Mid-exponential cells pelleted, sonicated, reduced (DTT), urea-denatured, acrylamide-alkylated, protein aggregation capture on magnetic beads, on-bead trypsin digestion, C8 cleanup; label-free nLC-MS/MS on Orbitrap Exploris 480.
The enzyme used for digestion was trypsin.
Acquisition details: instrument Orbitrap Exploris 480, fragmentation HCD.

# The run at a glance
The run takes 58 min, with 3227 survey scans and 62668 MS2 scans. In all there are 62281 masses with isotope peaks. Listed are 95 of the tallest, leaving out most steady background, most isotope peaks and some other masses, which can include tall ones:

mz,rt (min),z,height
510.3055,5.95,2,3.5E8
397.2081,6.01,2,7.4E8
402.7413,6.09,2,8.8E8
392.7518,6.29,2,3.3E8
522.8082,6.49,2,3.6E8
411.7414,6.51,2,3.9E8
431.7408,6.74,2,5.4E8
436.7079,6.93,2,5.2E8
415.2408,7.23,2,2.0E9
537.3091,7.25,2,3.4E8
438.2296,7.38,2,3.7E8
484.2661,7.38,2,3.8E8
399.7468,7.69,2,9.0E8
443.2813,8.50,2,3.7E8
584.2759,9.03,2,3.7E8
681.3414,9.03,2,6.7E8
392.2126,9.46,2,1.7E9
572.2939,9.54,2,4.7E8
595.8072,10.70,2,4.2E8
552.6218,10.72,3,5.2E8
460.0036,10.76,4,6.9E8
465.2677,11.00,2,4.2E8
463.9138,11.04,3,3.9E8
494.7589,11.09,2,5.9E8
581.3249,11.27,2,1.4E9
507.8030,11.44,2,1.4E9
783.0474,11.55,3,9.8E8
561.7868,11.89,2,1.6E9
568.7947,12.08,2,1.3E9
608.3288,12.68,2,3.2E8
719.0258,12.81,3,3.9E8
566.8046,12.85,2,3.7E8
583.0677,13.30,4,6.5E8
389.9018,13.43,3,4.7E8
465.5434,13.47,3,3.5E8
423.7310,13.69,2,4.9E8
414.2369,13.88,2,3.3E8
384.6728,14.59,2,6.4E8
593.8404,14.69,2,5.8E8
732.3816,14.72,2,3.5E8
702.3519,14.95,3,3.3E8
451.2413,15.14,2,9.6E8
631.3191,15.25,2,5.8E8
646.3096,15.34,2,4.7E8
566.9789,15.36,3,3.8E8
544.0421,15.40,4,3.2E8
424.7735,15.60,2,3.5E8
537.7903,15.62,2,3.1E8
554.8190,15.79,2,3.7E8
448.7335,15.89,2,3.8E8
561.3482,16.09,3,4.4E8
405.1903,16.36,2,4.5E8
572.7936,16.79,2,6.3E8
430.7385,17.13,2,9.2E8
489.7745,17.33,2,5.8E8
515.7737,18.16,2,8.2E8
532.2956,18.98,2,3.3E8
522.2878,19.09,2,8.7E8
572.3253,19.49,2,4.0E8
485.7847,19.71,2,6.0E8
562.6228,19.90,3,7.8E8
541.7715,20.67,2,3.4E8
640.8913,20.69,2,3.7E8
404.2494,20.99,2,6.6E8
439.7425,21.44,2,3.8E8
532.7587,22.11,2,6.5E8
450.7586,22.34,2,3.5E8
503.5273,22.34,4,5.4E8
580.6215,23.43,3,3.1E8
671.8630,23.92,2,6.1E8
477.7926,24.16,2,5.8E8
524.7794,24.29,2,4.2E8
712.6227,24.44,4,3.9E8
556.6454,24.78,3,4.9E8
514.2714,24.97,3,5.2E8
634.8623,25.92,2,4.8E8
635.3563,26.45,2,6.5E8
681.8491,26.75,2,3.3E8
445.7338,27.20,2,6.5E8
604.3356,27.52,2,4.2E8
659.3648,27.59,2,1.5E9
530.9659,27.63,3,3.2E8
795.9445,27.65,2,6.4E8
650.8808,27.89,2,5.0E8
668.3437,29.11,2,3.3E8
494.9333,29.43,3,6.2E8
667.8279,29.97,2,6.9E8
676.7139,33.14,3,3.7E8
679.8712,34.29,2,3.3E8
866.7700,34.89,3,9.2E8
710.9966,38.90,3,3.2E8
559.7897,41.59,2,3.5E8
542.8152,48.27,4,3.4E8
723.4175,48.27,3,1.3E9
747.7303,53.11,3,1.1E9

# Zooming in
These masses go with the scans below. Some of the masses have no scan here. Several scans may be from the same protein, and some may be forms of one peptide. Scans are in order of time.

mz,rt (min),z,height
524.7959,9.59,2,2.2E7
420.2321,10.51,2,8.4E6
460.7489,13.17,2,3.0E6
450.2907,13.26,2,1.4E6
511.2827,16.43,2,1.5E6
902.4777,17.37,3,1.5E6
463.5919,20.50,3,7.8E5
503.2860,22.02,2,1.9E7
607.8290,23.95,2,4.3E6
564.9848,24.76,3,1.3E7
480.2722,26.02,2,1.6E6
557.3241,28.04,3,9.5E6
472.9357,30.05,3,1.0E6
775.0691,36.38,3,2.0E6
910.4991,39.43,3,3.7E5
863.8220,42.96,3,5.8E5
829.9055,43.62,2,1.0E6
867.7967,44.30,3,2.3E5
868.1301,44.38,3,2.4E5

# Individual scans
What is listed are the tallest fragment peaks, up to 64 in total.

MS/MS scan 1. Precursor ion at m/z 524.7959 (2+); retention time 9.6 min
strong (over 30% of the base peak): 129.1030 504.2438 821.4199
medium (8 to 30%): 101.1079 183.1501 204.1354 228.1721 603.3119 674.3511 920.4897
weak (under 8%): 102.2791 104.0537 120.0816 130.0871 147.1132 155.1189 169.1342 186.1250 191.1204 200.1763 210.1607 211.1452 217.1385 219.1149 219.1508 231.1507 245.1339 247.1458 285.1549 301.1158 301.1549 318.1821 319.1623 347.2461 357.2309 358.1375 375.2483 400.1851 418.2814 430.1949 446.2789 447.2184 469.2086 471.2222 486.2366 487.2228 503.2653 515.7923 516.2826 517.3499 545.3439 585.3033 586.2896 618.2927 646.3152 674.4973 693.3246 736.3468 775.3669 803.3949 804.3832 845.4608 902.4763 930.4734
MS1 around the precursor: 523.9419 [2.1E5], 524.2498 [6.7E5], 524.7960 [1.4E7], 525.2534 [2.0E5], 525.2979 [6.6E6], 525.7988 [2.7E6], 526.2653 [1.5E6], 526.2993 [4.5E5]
Fragment matches:
mz,ion
147.1132,y1 +K
204.1354,y2 +G
319.1623,y3 +D
447.2184,y4 +Q
504.2438,y5 +G
603.3119,y6 +V
674.3511,y7 +A
821.4199,y8 +F
920.4897,y9 +V
228.1721,b2 +KV
446.2789,b4 +FA
545.3439,b5 +V
845.4608,b8 +GQD
902.4763,b9 +G
129.1030,y1-H2O
130.0871,y1-NH3
186.1250,y2-H2O
301.1549,y3-H2O
430.1949,y4-NH3
486.2366,y5-H2O
487.2228,y5-NH3
585.3033,y6-H2O
586.2896,y6-NH3
210.1607,b2-H2O
211.1452,b2-NH3
357.2309,b3-H2O
101.1079,a1
200.1763,a2
347.2461,a3
418.2814,a4
517.3499,a5
515.7923,parent-H2O++
516.2826,parent-NH3++
191.1204,internal FA-CO
219.1149,internal FA
219.1508,internal VF-CO
247.1458,internal VF
285.1549,internal VGQ
301.1158,internal GQD
318.1821,internal VFA
358.1375,internal GQDG
400.1851,internal VGQD
120.0816,immonium F
Putative peptide: KVFAVGQDGK, confident, 99%

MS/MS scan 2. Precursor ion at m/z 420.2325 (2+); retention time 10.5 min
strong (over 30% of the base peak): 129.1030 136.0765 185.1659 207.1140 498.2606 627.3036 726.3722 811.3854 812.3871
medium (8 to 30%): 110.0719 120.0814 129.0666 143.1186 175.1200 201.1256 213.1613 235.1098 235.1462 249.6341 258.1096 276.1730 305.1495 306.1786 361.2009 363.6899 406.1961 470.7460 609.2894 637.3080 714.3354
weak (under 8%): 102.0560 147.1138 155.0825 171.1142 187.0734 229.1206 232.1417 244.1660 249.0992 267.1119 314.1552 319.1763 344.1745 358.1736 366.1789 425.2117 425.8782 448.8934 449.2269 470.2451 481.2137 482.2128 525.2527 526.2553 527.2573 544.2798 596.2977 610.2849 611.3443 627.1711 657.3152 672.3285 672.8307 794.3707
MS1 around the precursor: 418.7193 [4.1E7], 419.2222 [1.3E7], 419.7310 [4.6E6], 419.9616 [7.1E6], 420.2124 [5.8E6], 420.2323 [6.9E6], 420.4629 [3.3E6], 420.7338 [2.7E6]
Fragment matches:
mz,ion
147.1138,y1 +K
498.2606,y4 +TYS
249.6341,y4++
627.3036,y5 +E
314.1552,y5++
726.3722,y6 +V
363.6899,y6++
213.1613,b2 +LV
129.1030,y1-H2O
609.2894,y5-H2O
305.1495,y5-H2O++
185.1659,a2
102.0560,immonium E
136.0765,immonium Y
Putative peptide: LVETYSK, doubtful, 30%
Further peaks fit a co-eluting peptide: AYVAGEFKPGGGSHSGR (4+, m/z 419.96): y1 175.1200, y2 232.1417, b2 235.1098, y3 319.1763, y7 657.3152, y8 714.3354, y9 811.3854

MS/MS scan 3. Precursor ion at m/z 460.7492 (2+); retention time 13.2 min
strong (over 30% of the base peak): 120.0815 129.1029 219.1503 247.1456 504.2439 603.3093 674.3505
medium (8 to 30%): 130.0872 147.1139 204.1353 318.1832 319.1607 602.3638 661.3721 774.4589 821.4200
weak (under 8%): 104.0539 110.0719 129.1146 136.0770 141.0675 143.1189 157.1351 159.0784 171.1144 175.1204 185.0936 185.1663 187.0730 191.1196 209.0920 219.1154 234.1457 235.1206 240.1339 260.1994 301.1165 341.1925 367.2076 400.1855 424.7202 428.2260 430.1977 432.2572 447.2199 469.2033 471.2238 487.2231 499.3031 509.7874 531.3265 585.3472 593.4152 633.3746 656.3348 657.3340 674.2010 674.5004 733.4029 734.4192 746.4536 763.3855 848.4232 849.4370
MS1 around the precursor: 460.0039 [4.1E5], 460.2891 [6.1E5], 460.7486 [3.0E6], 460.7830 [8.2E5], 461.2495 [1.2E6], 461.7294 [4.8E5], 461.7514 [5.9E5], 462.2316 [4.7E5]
Relative to scan 1, the neutral mass is about 128.09 Da lighter. The peaks in common include that scan's y1, y2, y3, y4, y5, y6, y7 and y8. Shifted by that mass: that scan's b4 to 318.1832 (b3 here).
Fragment matches:
mz,ion
147.1139,y1 +K
204.1353,y2 +G
319.1607,y3 +D
447.2199,y4 +Q
504.2439,y5 +G
603.3093,y6 +V
674.3505,y7 +A
821.4200,y8 +F
247.1456,b2 +VF
318.1832,b3 +A
129.1029,y1-H2O
130.0872,y1-NH3
430.1977,y4-NH3
656.3348,y7-H2O
219.1503,a2
143.1189,internal AV-CO
171.1144,internal AV
191.1196,internal FA-CO
219.1154,internal FA
301.1165,internal GQD
400.1855,internal VGQD
120.0815,immonium F
Putative peptide: VFAVGQDGK, confident, 99%

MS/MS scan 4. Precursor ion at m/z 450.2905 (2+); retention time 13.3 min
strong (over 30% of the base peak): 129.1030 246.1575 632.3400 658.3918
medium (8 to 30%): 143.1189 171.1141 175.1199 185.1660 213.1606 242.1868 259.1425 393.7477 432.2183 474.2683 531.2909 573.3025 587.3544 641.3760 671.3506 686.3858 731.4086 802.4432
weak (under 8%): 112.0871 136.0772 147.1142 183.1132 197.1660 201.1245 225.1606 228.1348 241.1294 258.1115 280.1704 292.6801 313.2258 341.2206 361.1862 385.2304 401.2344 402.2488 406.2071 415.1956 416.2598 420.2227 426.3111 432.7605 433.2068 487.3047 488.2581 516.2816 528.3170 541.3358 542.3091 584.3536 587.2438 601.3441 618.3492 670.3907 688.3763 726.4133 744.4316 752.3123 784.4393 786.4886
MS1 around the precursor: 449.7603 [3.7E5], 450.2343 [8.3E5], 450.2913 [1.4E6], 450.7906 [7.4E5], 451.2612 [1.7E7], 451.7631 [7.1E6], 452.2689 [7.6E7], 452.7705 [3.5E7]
Fragment matches:
mz,ion
175.1199,y1 +R
246.1575,y2 +A
361.1862,y3 +D
474.2683,y4 +I
587.3544,y5 +L
658.3918,y6 +A
786.4886,y7 +K
393.7477,y7++
242.1868,b2 +LK
313.2258,b3 +A
426.3111,b4 +L
385.2304,y7-NH3++
225.1606,b2-NH3
112.0871,immonium R-NH3
Putative peptide: LKALIDAR, confident, 98%
Further peaks fit a co-eluting peptide: VAVTELNR (2+, m/z 451.26): b2 171.1141, y3 402.2488, y4 531.2909, y5 632.3400, y6 731.4086, y7 802.4432

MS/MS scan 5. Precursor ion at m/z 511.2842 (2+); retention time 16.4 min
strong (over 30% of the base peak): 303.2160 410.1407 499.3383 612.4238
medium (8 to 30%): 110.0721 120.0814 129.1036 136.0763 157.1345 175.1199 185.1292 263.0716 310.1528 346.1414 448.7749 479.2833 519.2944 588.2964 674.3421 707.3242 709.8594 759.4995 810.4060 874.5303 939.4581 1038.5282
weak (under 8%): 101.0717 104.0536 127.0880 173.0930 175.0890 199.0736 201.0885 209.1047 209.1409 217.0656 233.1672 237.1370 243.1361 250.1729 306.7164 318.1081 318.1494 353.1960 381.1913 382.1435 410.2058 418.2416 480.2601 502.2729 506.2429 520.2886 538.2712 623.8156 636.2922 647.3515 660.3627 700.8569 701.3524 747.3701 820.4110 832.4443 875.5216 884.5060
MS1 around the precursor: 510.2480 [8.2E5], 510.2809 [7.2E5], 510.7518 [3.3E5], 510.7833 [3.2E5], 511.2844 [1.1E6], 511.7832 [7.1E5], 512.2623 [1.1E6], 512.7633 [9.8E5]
Fragment matches:
mz,ion
175.1199,y1 +R
303.2160,y2 +K
499.3383,y4 +PV
250.1729,y4++
612.4238,y5 +L
306.7164,y5++
759.4995,y6 +F
263.0716,b2 +M(+15.99)D
410.1407,b3 +F
199.0736,b2-CH4SO
346.1414,b3-CH4SO
382.1435,a3
479.2833,parent-CH4SO++
502.2729,parent-H2O++
104.0536,immonium M
120.0814,immonium F
Putative peptide: M(+15.99)DFLPVKR, confident, 99%

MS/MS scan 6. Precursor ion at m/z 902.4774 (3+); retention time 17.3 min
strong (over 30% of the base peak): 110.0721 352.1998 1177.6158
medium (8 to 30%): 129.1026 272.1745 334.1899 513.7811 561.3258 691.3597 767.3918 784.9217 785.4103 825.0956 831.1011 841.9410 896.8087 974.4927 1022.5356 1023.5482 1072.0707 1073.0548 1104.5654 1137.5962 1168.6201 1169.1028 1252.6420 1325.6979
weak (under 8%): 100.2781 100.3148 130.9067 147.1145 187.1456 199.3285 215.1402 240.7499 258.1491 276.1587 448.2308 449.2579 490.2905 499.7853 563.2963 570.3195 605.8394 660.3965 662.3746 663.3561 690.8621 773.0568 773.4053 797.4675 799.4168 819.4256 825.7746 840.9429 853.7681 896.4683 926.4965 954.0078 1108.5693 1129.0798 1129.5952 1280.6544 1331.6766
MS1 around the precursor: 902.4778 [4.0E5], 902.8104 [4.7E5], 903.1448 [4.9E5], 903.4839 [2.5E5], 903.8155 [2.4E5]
Fragment matches:
mz,ion
147.1145,y1 +K
276.1587,y2 +E
490.2905,y4 +TL
561.3258,y5 +A
660.3965,y6 +V
797.4675,y7 +H
926.4965,y8 +E
1023.5482,y9 +P
1137.5962,y10 +N
1252.6420,y11 +D
690.8621,y12++ +K
954.0078,y18++
1022.5356,y19++ +H
1072.0707,y20++ +V
1129.0798,y21++ +N
1177.6158,y22++ +P
785.4103,y22+++
831.1011,y23+++ +H
215.1402,b2 +TL
352.1998,b3 +H
449.2579,b4 +P
563.2963,b5 +N
662.3746,b6 +V
799.4168,b7 +H
513.7811,b10++ +GGI
570.3195,b11++ +L
605.8394,b12++ +A
1325.6979,b13 +D
663.3561,b13++
784.9217,b15++ +KD
841.9410,b16++ +N
1073.0548,b20++
1108.5693,b21++ +A
129.1026,y1-H2O
258.1491,y2-H2O
1168.6201,y22-H2O++
1169.1028,y22-NH3++
334.1899,b3-H2O
448.2308,b9-H2O++
187.1456,a2
896.4683,parent-H2O+++
896.8087,parent-NH3+++
110.0721,immonium H
691.3597,y12++ isotope
Putative peptide: TLHPNVHGGILADKDNPEHVATLEK, confident, 99%

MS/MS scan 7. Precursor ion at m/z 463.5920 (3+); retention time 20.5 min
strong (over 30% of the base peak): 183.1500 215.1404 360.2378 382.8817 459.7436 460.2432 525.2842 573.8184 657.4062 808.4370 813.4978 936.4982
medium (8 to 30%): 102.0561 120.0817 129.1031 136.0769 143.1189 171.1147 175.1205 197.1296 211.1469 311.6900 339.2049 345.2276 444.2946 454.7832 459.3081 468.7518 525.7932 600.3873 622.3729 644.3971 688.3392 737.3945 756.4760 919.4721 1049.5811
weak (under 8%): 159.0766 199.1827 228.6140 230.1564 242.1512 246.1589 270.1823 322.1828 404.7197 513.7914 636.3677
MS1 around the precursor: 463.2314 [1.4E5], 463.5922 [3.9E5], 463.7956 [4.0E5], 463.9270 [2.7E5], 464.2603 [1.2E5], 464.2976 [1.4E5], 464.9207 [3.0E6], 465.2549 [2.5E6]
Fragment matches:
mz,ion
175.1205,y1 +R
360.2378,y3 +GK
459.3081,y4 +V
230.1564,y4++
622.3729,y5 +Y
311.6900,y5++
737.3945,y6 +D
808.4370,y7 +A
404.7197,y7++
936.4982,y8 +Q
468.7518,y8++
1049.5811,y9 +I
573.8184,y10++ +P
382.8817,y10+++
919.4721,y8-NH3
459.7436,y8-H2O++
460.2432,y8-NH3++
322.1828,b3-H2O
102.0561,a1
215.1404,a2
183.1500,internal LP-CO
211.1469,internal LP
242.1512,internal IQ
339.2049,internal PIQ
688.3392,internal PIQADY
136.0769,immonium Y
Putative peptide: ELPIQADYVGKR, confident, 99%
Further peaks fit a co-eluting peptide: LGVGGVVVAR (2+, m/z 463.79): b2 171.1147, y2 246.1589, b3 270.1823, y3 345.2276, y4 444.2946, y6 600.3873, y7 657.4062, y8 756.4760, y9 813.4978

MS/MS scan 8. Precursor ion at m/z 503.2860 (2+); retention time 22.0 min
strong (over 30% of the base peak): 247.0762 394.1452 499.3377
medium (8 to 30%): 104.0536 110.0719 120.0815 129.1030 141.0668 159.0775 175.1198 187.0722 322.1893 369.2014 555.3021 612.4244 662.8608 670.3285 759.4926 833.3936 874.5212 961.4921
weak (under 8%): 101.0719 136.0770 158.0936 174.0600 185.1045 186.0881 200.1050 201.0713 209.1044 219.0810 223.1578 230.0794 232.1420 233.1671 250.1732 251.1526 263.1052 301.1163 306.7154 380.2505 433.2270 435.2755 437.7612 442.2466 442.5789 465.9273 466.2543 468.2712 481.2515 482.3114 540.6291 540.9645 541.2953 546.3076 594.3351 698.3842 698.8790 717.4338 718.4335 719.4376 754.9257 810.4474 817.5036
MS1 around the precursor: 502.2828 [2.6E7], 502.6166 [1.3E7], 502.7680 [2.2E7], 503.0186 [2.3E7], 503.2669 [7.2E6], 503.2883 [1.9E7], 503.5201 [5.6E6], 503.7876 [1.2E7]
Compared with scan 5, the neutral mass is about 16.00 Da lighter. Recurring here: that scan's y1, y4, y4++, y5, y5++ and y6. Moved by the same mass: that scan's b2 to 247.0762, b3 to 394.1452.
Fragment matches:
mz,ion
175.1198,y1 +R
499.3377,y4 +PVK
250.1732,y4++
612.4244,y5 +L
306.7154,y5++
759.4926,y6 +F
380.2505,y6++
874.5212,y7 +D
437.7612,y7++
247.0762,b2 +MD
394.1452,b3 +F
158.0936,y1-NH3
482.3114,y4-NH3
219.0810,a2
263.1052,internal DF
104.0536,immonium M
120.0815,immonium F
Putative peptide: MDFLPVKR, confident, 99%

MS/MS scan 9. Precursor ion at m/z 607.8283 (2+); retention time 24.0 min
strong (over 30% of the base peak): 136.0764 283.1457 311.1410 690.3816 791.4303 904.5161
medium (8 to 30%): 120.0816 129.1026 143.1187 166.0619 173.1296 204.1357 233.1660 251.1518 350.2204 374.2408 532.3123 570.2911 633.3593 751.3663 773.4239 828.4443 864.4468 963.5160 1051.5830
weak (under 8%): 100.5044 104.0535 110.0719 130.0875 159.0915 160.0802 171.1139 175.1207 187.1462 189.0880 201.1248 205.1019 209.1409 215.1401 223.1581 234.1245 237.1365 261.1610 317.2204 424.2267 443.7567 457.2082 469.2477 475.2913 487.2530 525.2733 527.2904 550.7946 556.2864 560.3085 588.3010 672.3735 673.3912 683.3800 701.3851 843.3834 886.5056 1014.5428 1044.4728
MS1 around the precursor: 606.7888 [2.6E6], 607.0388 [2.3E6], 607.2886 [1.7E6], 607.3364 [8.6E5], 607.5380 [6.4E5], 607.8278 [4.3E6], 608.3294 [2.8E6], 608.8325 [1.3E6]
Fragment matches:
mz,ion
204.1357,y2 +GK
317.2204,y3 +I
374.2408,y4 +G
475.2913,y5 +T
532.3123,y6 +G
633.3593,y7 +T
690.3816,y8 +G
791.4303,y9 +T
904.5161,y10 +I
1051.5830,y11 +F
311.1410,b2 +YF
424.2267,b3 +I
525.2733,b4 +T
129.1026,y1-H2O
130.0875,y1-NH3
672.3735,y8-H2O
773.4239,y9-H2O
886.5056,y10-H2O
443.7567,y10-H2O++
283.1457,a2
143.1187,internal GI-CO
171.1139,internal GI
187.1462,internal IT-CO
215.1401,internal IT
233.1660,internal FI-CO
261.1610,internal FI
120.0816,immonium F
136.0764,immonium Y
Putative peptide: YFITGTGTGIGK, confident, 99%

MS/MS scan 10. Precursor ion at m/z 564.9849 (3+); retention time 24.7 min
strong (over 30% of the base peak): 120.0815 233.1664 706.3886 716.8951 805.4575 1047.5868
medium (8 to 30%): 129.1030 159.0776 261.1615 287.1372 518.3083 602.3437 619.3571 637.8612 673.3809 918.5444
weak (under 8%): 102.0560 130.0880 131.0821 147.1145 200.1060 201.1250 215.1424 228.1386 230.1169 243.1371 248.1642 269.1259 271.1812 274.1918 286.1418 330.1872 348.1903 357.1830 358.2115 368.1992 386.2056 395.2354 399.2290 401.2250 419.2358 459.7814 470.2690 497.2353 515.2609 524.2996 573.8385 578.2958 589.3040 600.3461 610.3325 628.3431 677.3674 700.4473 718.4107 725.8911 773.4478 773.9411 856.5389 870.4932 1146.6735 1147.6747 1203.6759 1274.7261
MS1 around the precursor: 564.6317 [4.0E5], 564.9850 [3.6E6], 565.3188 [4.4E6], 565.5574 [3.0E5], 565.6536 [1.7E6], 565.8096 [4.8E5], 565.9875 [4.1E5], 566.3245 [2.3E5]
Fragment matches:
mz,ion
147.1145,y1 +K
518.3083,y5
619.3571,y6 +T
706.3886,y7 +S
805.4575,y8 +V
918.5444,y9 +L
459.7814,y9++
1047.5868,y10 +E
524.2996,y10++
573.8385,y11++ +V
1203.6759,y12 +G
602.3437,y12++
1274.7261,y13 +A
637.8612,y13++
673.3809,y14++ +A
716.8951,y15++ +S
773.4478,y16++ +L
261.1615,b2 +FL
348.1903,b3 +S
419.2358,b4 +A
129.1030,y1-H2O
130.0880,y1-NH3
330.1872,b3-H2O
401.2250,b4-H2O
628.3431,b7-H2O
233.1664,a2
131.0821,internal SA-CO
159.0776,internal SA
200.1060,internal AAG
201.1250,internal LS
215.1424,internal EL-CO
230.1169,internal SAA
243.1371,internal EL
286.1418,internal GVE
287.1372,internal SAAG
399.2290,internal GVEL
102.0560,immonium E
120.0815,immonium F
Putative peptide: FLSAAGVELVSTGGTRK, confident, 99%

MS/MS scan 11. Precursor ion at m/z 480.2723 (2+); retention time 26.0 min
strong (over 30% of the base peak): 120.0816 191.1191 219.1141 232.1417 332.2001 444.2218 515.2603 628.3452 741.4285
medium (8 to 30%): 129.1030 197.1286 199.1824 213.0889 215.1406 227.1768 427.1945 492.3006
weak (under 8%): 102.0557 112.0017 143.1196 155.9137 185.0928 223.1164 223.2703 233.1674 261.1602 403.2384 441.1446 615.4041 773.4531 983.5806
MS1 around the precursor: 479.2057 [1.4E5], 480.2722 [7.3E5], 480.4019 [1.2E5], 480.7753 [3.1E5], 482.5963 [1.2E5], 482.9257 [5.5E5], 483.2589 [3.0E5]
Fragment matches:
mz,ion
232.1417,y2 +GR
444.2218,y4 +PD
515.2603,y5 +A
628.3452,y6 +L
741.4285,y7 +L
219.1141,b2 +AF
332.2001,b3 +L
427.1945,y4-NH3
191.1191,a2
185.0928,internal PD-CO
199.1824,internal LL-CO
213.0889,internal PD
227.1768,internal LL
233.1674,internal FL-CO
261.1602,internal FL
120.0816,immonium F
Putative peptide: AFLLAPDGR, confident, 99%

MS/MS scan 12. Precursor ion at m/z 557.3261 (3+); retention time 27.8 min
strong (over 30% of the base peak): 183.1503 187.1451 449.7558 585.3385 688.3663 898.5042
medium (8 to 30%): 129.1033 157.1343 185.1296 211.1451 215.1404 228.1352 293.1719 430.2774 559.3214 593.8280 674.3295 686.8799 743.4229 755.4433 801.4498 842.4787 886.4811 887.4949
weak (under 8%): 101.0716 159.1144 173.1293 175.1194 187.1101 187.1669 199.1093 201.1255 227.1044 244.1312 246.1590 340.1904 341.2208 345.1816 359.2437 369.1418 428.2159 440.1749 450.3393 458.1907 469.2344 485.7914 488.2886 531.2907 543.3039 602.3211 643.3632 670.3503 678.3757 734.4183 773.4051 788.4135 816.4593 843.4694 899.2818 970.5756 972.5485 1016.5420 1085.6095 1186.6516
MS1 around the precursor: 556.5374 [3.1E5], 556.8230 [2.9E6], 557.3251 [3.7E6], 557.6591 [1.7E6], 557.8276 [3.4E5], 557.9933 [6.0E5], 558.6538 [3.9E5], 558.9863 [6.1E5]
Fragment matches:
mz,ion
175.1194,y1 +R
246.1590,y2 +A
359.2437,y3 +L
488.2886,y4 +E
585.3385,y5 +P
293.1719,y5++
755.4433,y7 +GL
842.4787,y8 +S
970.5756,y9 +K
485.7914,y9++
543.3039,y10++ +D
1186.6516,y11 +T
593.8280,y11++
643.3632,y12++ +V
686.8799,y13++ +S
743.4229,y14++ +L
185.1296,b2 +AL
972.5485,b10
734.4183,y14-H2O++
449.7558,b9-NH3++
157.1343,a2
159.1144,internal SV-CO
173.1293,internal LS-CO
183.1503,internal LP-CO
187.1101,internal SV
199.1093,internal PE-CO
201.1255,internal LS
211.1451,internal LP
227.1044,internal PE
244.1312,internal DK
340.1904,internal LPE
345.1816,internal TDK
Putative peptide: ALLSVTDKSGLPELAR, confident, 99%
Further peaks fit a co-eluting peptide: TIPIEEALAR (2+, m/z 556.82): b2 215.1404, y4 430.2774, y5 559.3214, y6 688.3663, y7 801.4498, y8 898.5042

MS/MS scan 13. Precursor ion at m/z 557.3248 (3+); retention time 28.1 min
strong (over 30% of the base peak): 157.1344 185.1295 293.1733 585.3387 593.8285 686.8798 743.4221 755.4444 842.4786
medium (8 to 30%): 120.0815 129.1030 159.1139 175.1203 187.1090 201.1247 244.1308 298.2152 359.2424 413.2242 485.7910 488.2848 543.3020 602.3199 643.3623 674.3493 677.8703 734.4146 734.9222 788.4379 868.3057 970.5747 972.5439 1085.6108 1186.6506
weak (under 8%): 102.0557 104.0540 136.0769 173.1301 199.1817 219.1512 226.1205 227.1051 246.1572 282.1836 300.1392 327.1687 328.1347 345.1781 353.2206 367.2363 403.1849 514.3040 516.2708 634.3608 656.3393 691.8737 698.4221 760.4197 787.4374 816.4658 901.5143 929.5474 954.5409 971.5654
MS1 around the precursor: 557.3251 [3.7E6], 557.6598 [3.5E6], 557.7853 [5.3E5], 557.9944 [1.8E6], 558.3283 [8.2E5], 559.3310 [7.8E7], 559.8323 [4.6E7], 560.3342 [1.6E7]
Same precursor as scan 12 and at about the same time. Shared peaks include scan 12's y9, y9++, y10++, y11, y11++, y12++, y13++ and y14++.
Fragment matches:
mz,ion
175.1203,y1 +R
246.1572,y2 +A
359.2424,y3 +L
488.2848,y4 +E
585.3387,y5 +P
293.1733,y5++
698.4221,y6 +L
755.4444,y7 +G
842.4786,y8 +S
970.5747,y9 +K
485.7910,y9++
543.3020,y10++ +D
1186.6506,y11 +T
593.8285,y11++
643.3623,y12++ +V
686.8798,y13++ +S
743.4221,y14++ +L
185.1295,b2 +AL
298.2152,b3 +L
972.5439,b10
634.3608,y12-H2O++
677.8703,y13-H2O++
734.4146,y14-H2O++
367.2363,b4-H2O
157.1344,a2
159.1139,internal SV-CO
173.1301,internal LS-CO
187.1090,internal SV
201.1247,internal LS
227.1051,internal PE
244.1308,internal DK
327.1687,internal TDK-H2O
345.1781,internal TDK
403.1849,internal SVTD
102.0557,immonium E
734.9222,y14-H2O++ isotope
Putative peptide: ALLSVTDKSGLPELAR, confident, 99%

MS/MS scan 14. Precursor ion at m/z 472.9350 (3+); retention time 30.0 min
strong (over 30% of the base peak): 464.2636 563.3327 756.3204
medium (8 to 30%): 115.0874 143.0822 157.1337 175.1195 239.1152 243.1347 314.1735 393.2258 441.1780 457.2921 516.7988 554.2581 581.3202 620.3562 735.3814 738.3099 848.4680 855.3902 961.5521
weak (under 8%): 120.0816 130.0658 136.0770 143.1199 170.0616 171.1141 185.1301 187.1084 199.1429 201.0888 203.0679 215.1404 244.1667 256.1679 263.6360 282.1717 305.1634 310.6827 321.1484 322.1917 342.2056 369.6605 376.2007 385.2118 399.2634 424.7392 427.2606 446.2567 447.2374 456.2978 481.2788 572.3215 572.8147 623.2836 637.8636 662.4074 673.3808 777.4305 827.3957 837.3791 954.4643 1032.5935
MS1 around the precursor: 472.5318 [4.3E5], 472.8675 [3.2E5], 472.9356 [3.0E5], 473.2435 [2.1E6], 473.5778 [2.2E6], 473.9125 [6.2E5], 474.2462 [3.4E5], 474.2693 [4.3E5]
Fragment matches:
mz,ion
244.1667,y2 +PK
457.2921,y4 +GR
620.3562,y5 +Y
310.6827,y5++
735.3814,y6 +D
848.4680,y7 +L
424.7392,y7++
961.5521,y8 +L
481.2788,y8++
1032.5935,y9 +A
516.7988,y9++
581.3202,y10++ +E
637.8636,y11++ +L
673.3808,y12++ +A
143.0822,b2 +AA
256.1679,b3 +L
385.2118,b4 +E
572.3215,y10-H2O++
572.8147,y10-NH3++
115.0874,a2
314.1735,internal ALE
342.2056,internal LLD
427.2606,internal LEAL
136.0770,immonium Y
Putative peptide: AALEALLDYGRPK, confident, 99%
Further peaks fit a co-eluting peptide: THSDLSDVVAAFR (3+, m/z 473.24): y1 175.1195, b2 239.1152, y2 322.1917, y3 393.2258, b4 441.1780, y4 464.2636, b5 554.2581, y5 563.3327, y6 662.4074, b7 756.3204, y7 777.4305, b8 855.3902, b9 954.4643

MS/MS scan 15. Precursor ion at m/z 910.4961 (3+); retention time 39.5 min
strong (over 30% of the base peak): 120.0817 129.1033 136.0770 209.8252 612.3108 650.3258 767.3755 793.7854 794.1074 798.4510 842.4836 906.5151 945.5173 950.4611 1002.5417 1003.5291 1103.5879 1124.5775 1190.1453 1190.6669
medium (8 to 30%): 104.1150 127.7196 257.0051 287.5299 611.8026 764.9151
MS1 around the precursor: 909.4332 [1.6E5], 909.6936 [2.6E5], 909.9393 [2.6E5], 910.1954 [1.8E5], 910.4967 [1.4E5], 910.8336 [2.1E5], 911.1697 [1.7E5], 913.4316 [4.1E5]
Fragment matches:
mz,ion
798.4510,y7
945.5173,y8 +F
1002.5417,y9 +G
1103.5879,y10 +T
842.4836,b8
120.0817,immonium F
Putative peptide: KMLVEAGLPVTSVSDVTGFPEILNGR, tentative, 60%

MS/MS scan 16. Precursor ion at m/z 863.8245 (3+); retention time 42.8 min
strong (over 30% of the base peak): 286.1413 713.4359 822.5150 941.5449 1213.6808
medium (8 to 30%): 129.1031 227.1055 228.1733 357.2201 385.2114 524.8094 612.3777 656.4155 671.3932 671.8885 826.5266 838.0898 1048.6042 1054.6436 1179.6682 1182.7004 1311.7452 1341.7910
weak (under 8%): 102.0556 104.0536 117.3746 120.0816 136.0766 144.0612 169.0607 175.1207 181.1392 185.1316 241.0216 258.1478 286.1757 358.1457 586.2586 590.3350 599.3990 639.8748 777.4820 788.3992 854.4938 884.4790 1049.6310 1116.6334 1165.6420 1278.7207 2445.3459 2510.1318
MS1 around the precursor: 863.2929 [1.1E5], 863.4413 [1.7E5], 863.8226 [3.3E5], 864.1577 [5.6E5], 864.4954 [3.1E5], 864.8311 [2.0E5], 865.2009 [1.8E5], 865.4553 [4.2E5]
Fragment matches:
mz,ion
175.1207,y1 +R
599.3990,y5
656.4155,y6 +G
713.4359,y7 +G
357.2201,y7++
826.5266,y8 +I
941.5449,y9 +D
1054.6436,y10 +I
1182.7004,y11 +Q
1311.7452,y12 +E
884.4790,y16++
185.1316,b2 +AL
612.3777,b6
822.5150,b8 +PL
1048.6042,b10 +PE
524.8094,b10++
1179.6682,b11 +M
590.3350,b11++
1278.7207,b12 +V
639.8748,b12++
1165.6420,y11-NH3
286.1757,a3
227.1055,internal PE
258.1478,internal EK
286.1413,internal DIG
358.1457,internal PEM
586.2586,internal PEMVE
102.0556,immonium E
104.0536,immonium M
Putative peptide: ALEKGLPLPEMVEQIDIGGPTLLR, confident, 99%

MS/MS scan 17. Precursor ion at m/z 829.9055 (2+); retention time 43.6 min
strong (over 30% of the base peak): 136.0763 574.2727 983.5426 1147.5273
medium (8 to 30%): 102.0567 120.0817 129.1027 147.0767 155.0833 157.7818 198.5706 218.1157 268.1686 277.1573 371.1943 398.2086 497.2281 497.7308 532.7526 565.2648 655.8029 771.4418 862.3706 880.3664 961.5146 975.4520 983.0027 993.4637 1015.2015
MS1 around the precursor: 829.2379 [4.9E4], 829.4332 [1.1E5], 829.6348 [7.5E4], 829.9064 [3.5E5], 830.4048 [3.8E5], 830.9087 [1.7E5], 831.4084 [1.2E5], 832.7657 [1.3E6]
Fragment matches:
mz,ion
147.0767,y2 +GA
218.1157,y3 +A
880.3664,b8
993.4637,b9 +I
398.2086,b4-H2O
862.3706,b8-H2O
975.4520,b9-H2O
1147.5273,b11-H2O
371.1943,internal DAIA
136.0763,immonium Y
Putative peptide: QTSVYDDAIATYLAGA, fairly confident, 90%

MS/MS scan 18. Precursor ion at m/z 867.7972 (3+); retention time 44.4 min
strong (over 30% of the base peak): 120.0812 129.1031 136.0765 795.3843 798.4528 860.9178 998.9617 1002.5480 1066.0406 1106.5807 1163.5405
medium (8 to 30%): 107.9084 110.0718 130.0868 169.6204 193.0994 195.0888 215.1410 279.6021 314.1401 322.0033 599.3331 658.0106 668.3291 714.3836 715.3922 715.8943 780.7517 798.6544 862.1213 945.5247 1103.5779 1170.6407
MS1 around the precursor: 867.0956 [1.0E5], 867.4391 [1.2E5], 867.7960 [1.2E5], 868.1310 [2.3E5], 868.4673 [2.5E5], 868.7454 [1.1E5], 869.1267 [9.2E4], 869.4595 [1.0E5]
Fragment matches:
mz,ion
798.4528,y7
945.5247,y8 +F
1002.5480,y9 +G
1103.5779,y10 +T
714.3836,b7
862.1213,parent-NH3+++
120.0812,immonium F
Putative peptide: MLVEAGLPVTSVSDVTGFPEILNGR, tentative, 60%

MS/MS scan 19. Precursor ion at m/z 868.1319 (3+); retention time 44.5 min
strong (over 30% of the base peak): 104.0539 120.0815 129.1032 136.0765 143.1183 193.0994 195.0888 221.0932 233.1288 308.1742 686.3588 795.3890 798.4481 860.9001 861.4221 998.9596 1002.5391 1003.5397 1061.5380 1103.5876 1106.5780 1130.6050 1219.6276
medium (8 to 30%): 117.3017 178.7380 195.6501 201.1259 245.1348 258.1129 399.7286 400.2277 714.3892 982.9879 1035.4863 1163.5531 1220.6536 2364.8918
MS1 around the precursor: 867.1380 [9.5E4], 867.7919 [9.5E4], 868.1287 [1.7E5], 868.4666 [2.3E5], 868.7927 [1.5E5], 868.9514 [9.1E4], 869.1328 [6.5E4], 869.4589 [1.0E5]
Fragment matches:
mz,ion
798.4481,y7
399.7286,y7++
1002.5391,y9 +GF
1103.5876,y10 +T
245.1348,b2 +ML
714.3892,b7
104.0539,immonium M
120.0815,immonium F
400.2277,y7++ isotope
1003.5397,y9 isotope
Putative peptide: MLVEAGLPVTSVSDVTGFPEILNGR with an M+1 precursor, tentative, 60%

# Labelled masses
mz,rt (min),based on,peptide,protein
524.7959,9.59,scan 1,KVFAVGQDGK,Ferredoxin (A0A4P6HMS7)
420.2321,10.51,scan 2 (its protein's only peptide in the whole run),LVETYSK (only a guess),"cas5, if the peptide is right (rests on one peptide)"
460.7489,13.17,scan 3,VFAVGQDGK,Ferredoxin (A0A4P6HMS7)
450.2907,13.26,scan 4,LKALIDAR,pyrR
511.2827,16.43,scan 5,M(+15.99)DFLPVKR,IMP cyclohydrolase (A0A4P6HUU4)
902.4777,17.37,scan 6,TLHPNVHGGILADKDNPEHVATLEK,IMP cyclohydrolase (A0A4P6HUU4)
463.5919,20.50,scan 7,ELPIQADYVGKR,pyrR
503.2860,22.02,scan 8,MDFLPVKR,IMP cyclohydrolase (A0A4P6HUU4)
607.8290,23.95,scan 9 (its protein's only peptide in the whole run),YFITGTGTGIGK,bioD (rests on one peptide)
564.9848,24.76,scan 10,FLSAAGVELVSTGGTRK,IMP cyclohydrolase (A0A4P6HUU4)
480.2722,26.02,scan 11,AFLLAPDGR,lnt
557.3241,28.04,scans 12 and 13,ALLSVTDKSGLPELAR,IMP cyclohydrolase (A0A4P6HUU4)
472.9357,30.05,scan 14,AALEALLDYGRPK,pyrR
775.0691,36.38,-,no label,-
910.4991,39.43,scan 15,KMLVEAGLPVTSVSDVTGFPEILNGR (uncertain),"IMP cyclohydrolase (A0A4P6HUU4), if the peptide is right"
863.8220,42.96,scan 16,ALEKGLPLPEMVEQIDIGGPTLLR,IMP cyclohydrolase (A0A4P6HUU4)
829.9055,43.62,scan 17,QTSVYDDAIATYLAGA,IMP cyclohydrolase (A0A4P6HUU4)
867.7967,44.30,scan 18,MLVEAGLPVTSVSDVTGFPEILNGR (uncertain),"IMP cyclohydrolase (A0A4P6HUU4), if the peptide is right"
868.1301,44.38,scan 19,MLVEAGLPVTSVSDVTGFPEILNGR with an M+1 precursor (uncertain),"IMP cyclohydrolase (A0A4P6HUU4), if the peptide is right"

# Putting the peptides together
- Scans 1 and 3: 2 peptides of Ferredoxin (C3Y92_08650, A0A4P6HMS7, Solidesulfovibrio carbinolicus). These scans cover residues 44-53 of its 108 residues.
- Scans 4, 7 and 14: 3 peptides of Bifunctional protein PyrR (pyrR, A0A4P6HQ41, Solidesulfovibrio carbinolicus). These scans cover residues 43-50, 107-119 and 134-145 of its 171 residues.
- Scans 5, 6, 8, 10, 12, 13, 16 and 17: 6 peptides of IMP cyclohydrolase (C3Y92_19350, A0A4P6HUU4, Solidesulfovibrio carbinolicus). These scans cover residues 1-41, 69-93, 112-135 and 182-197 of its 197 residues. Scans 15, 18 and 19 may belong here too.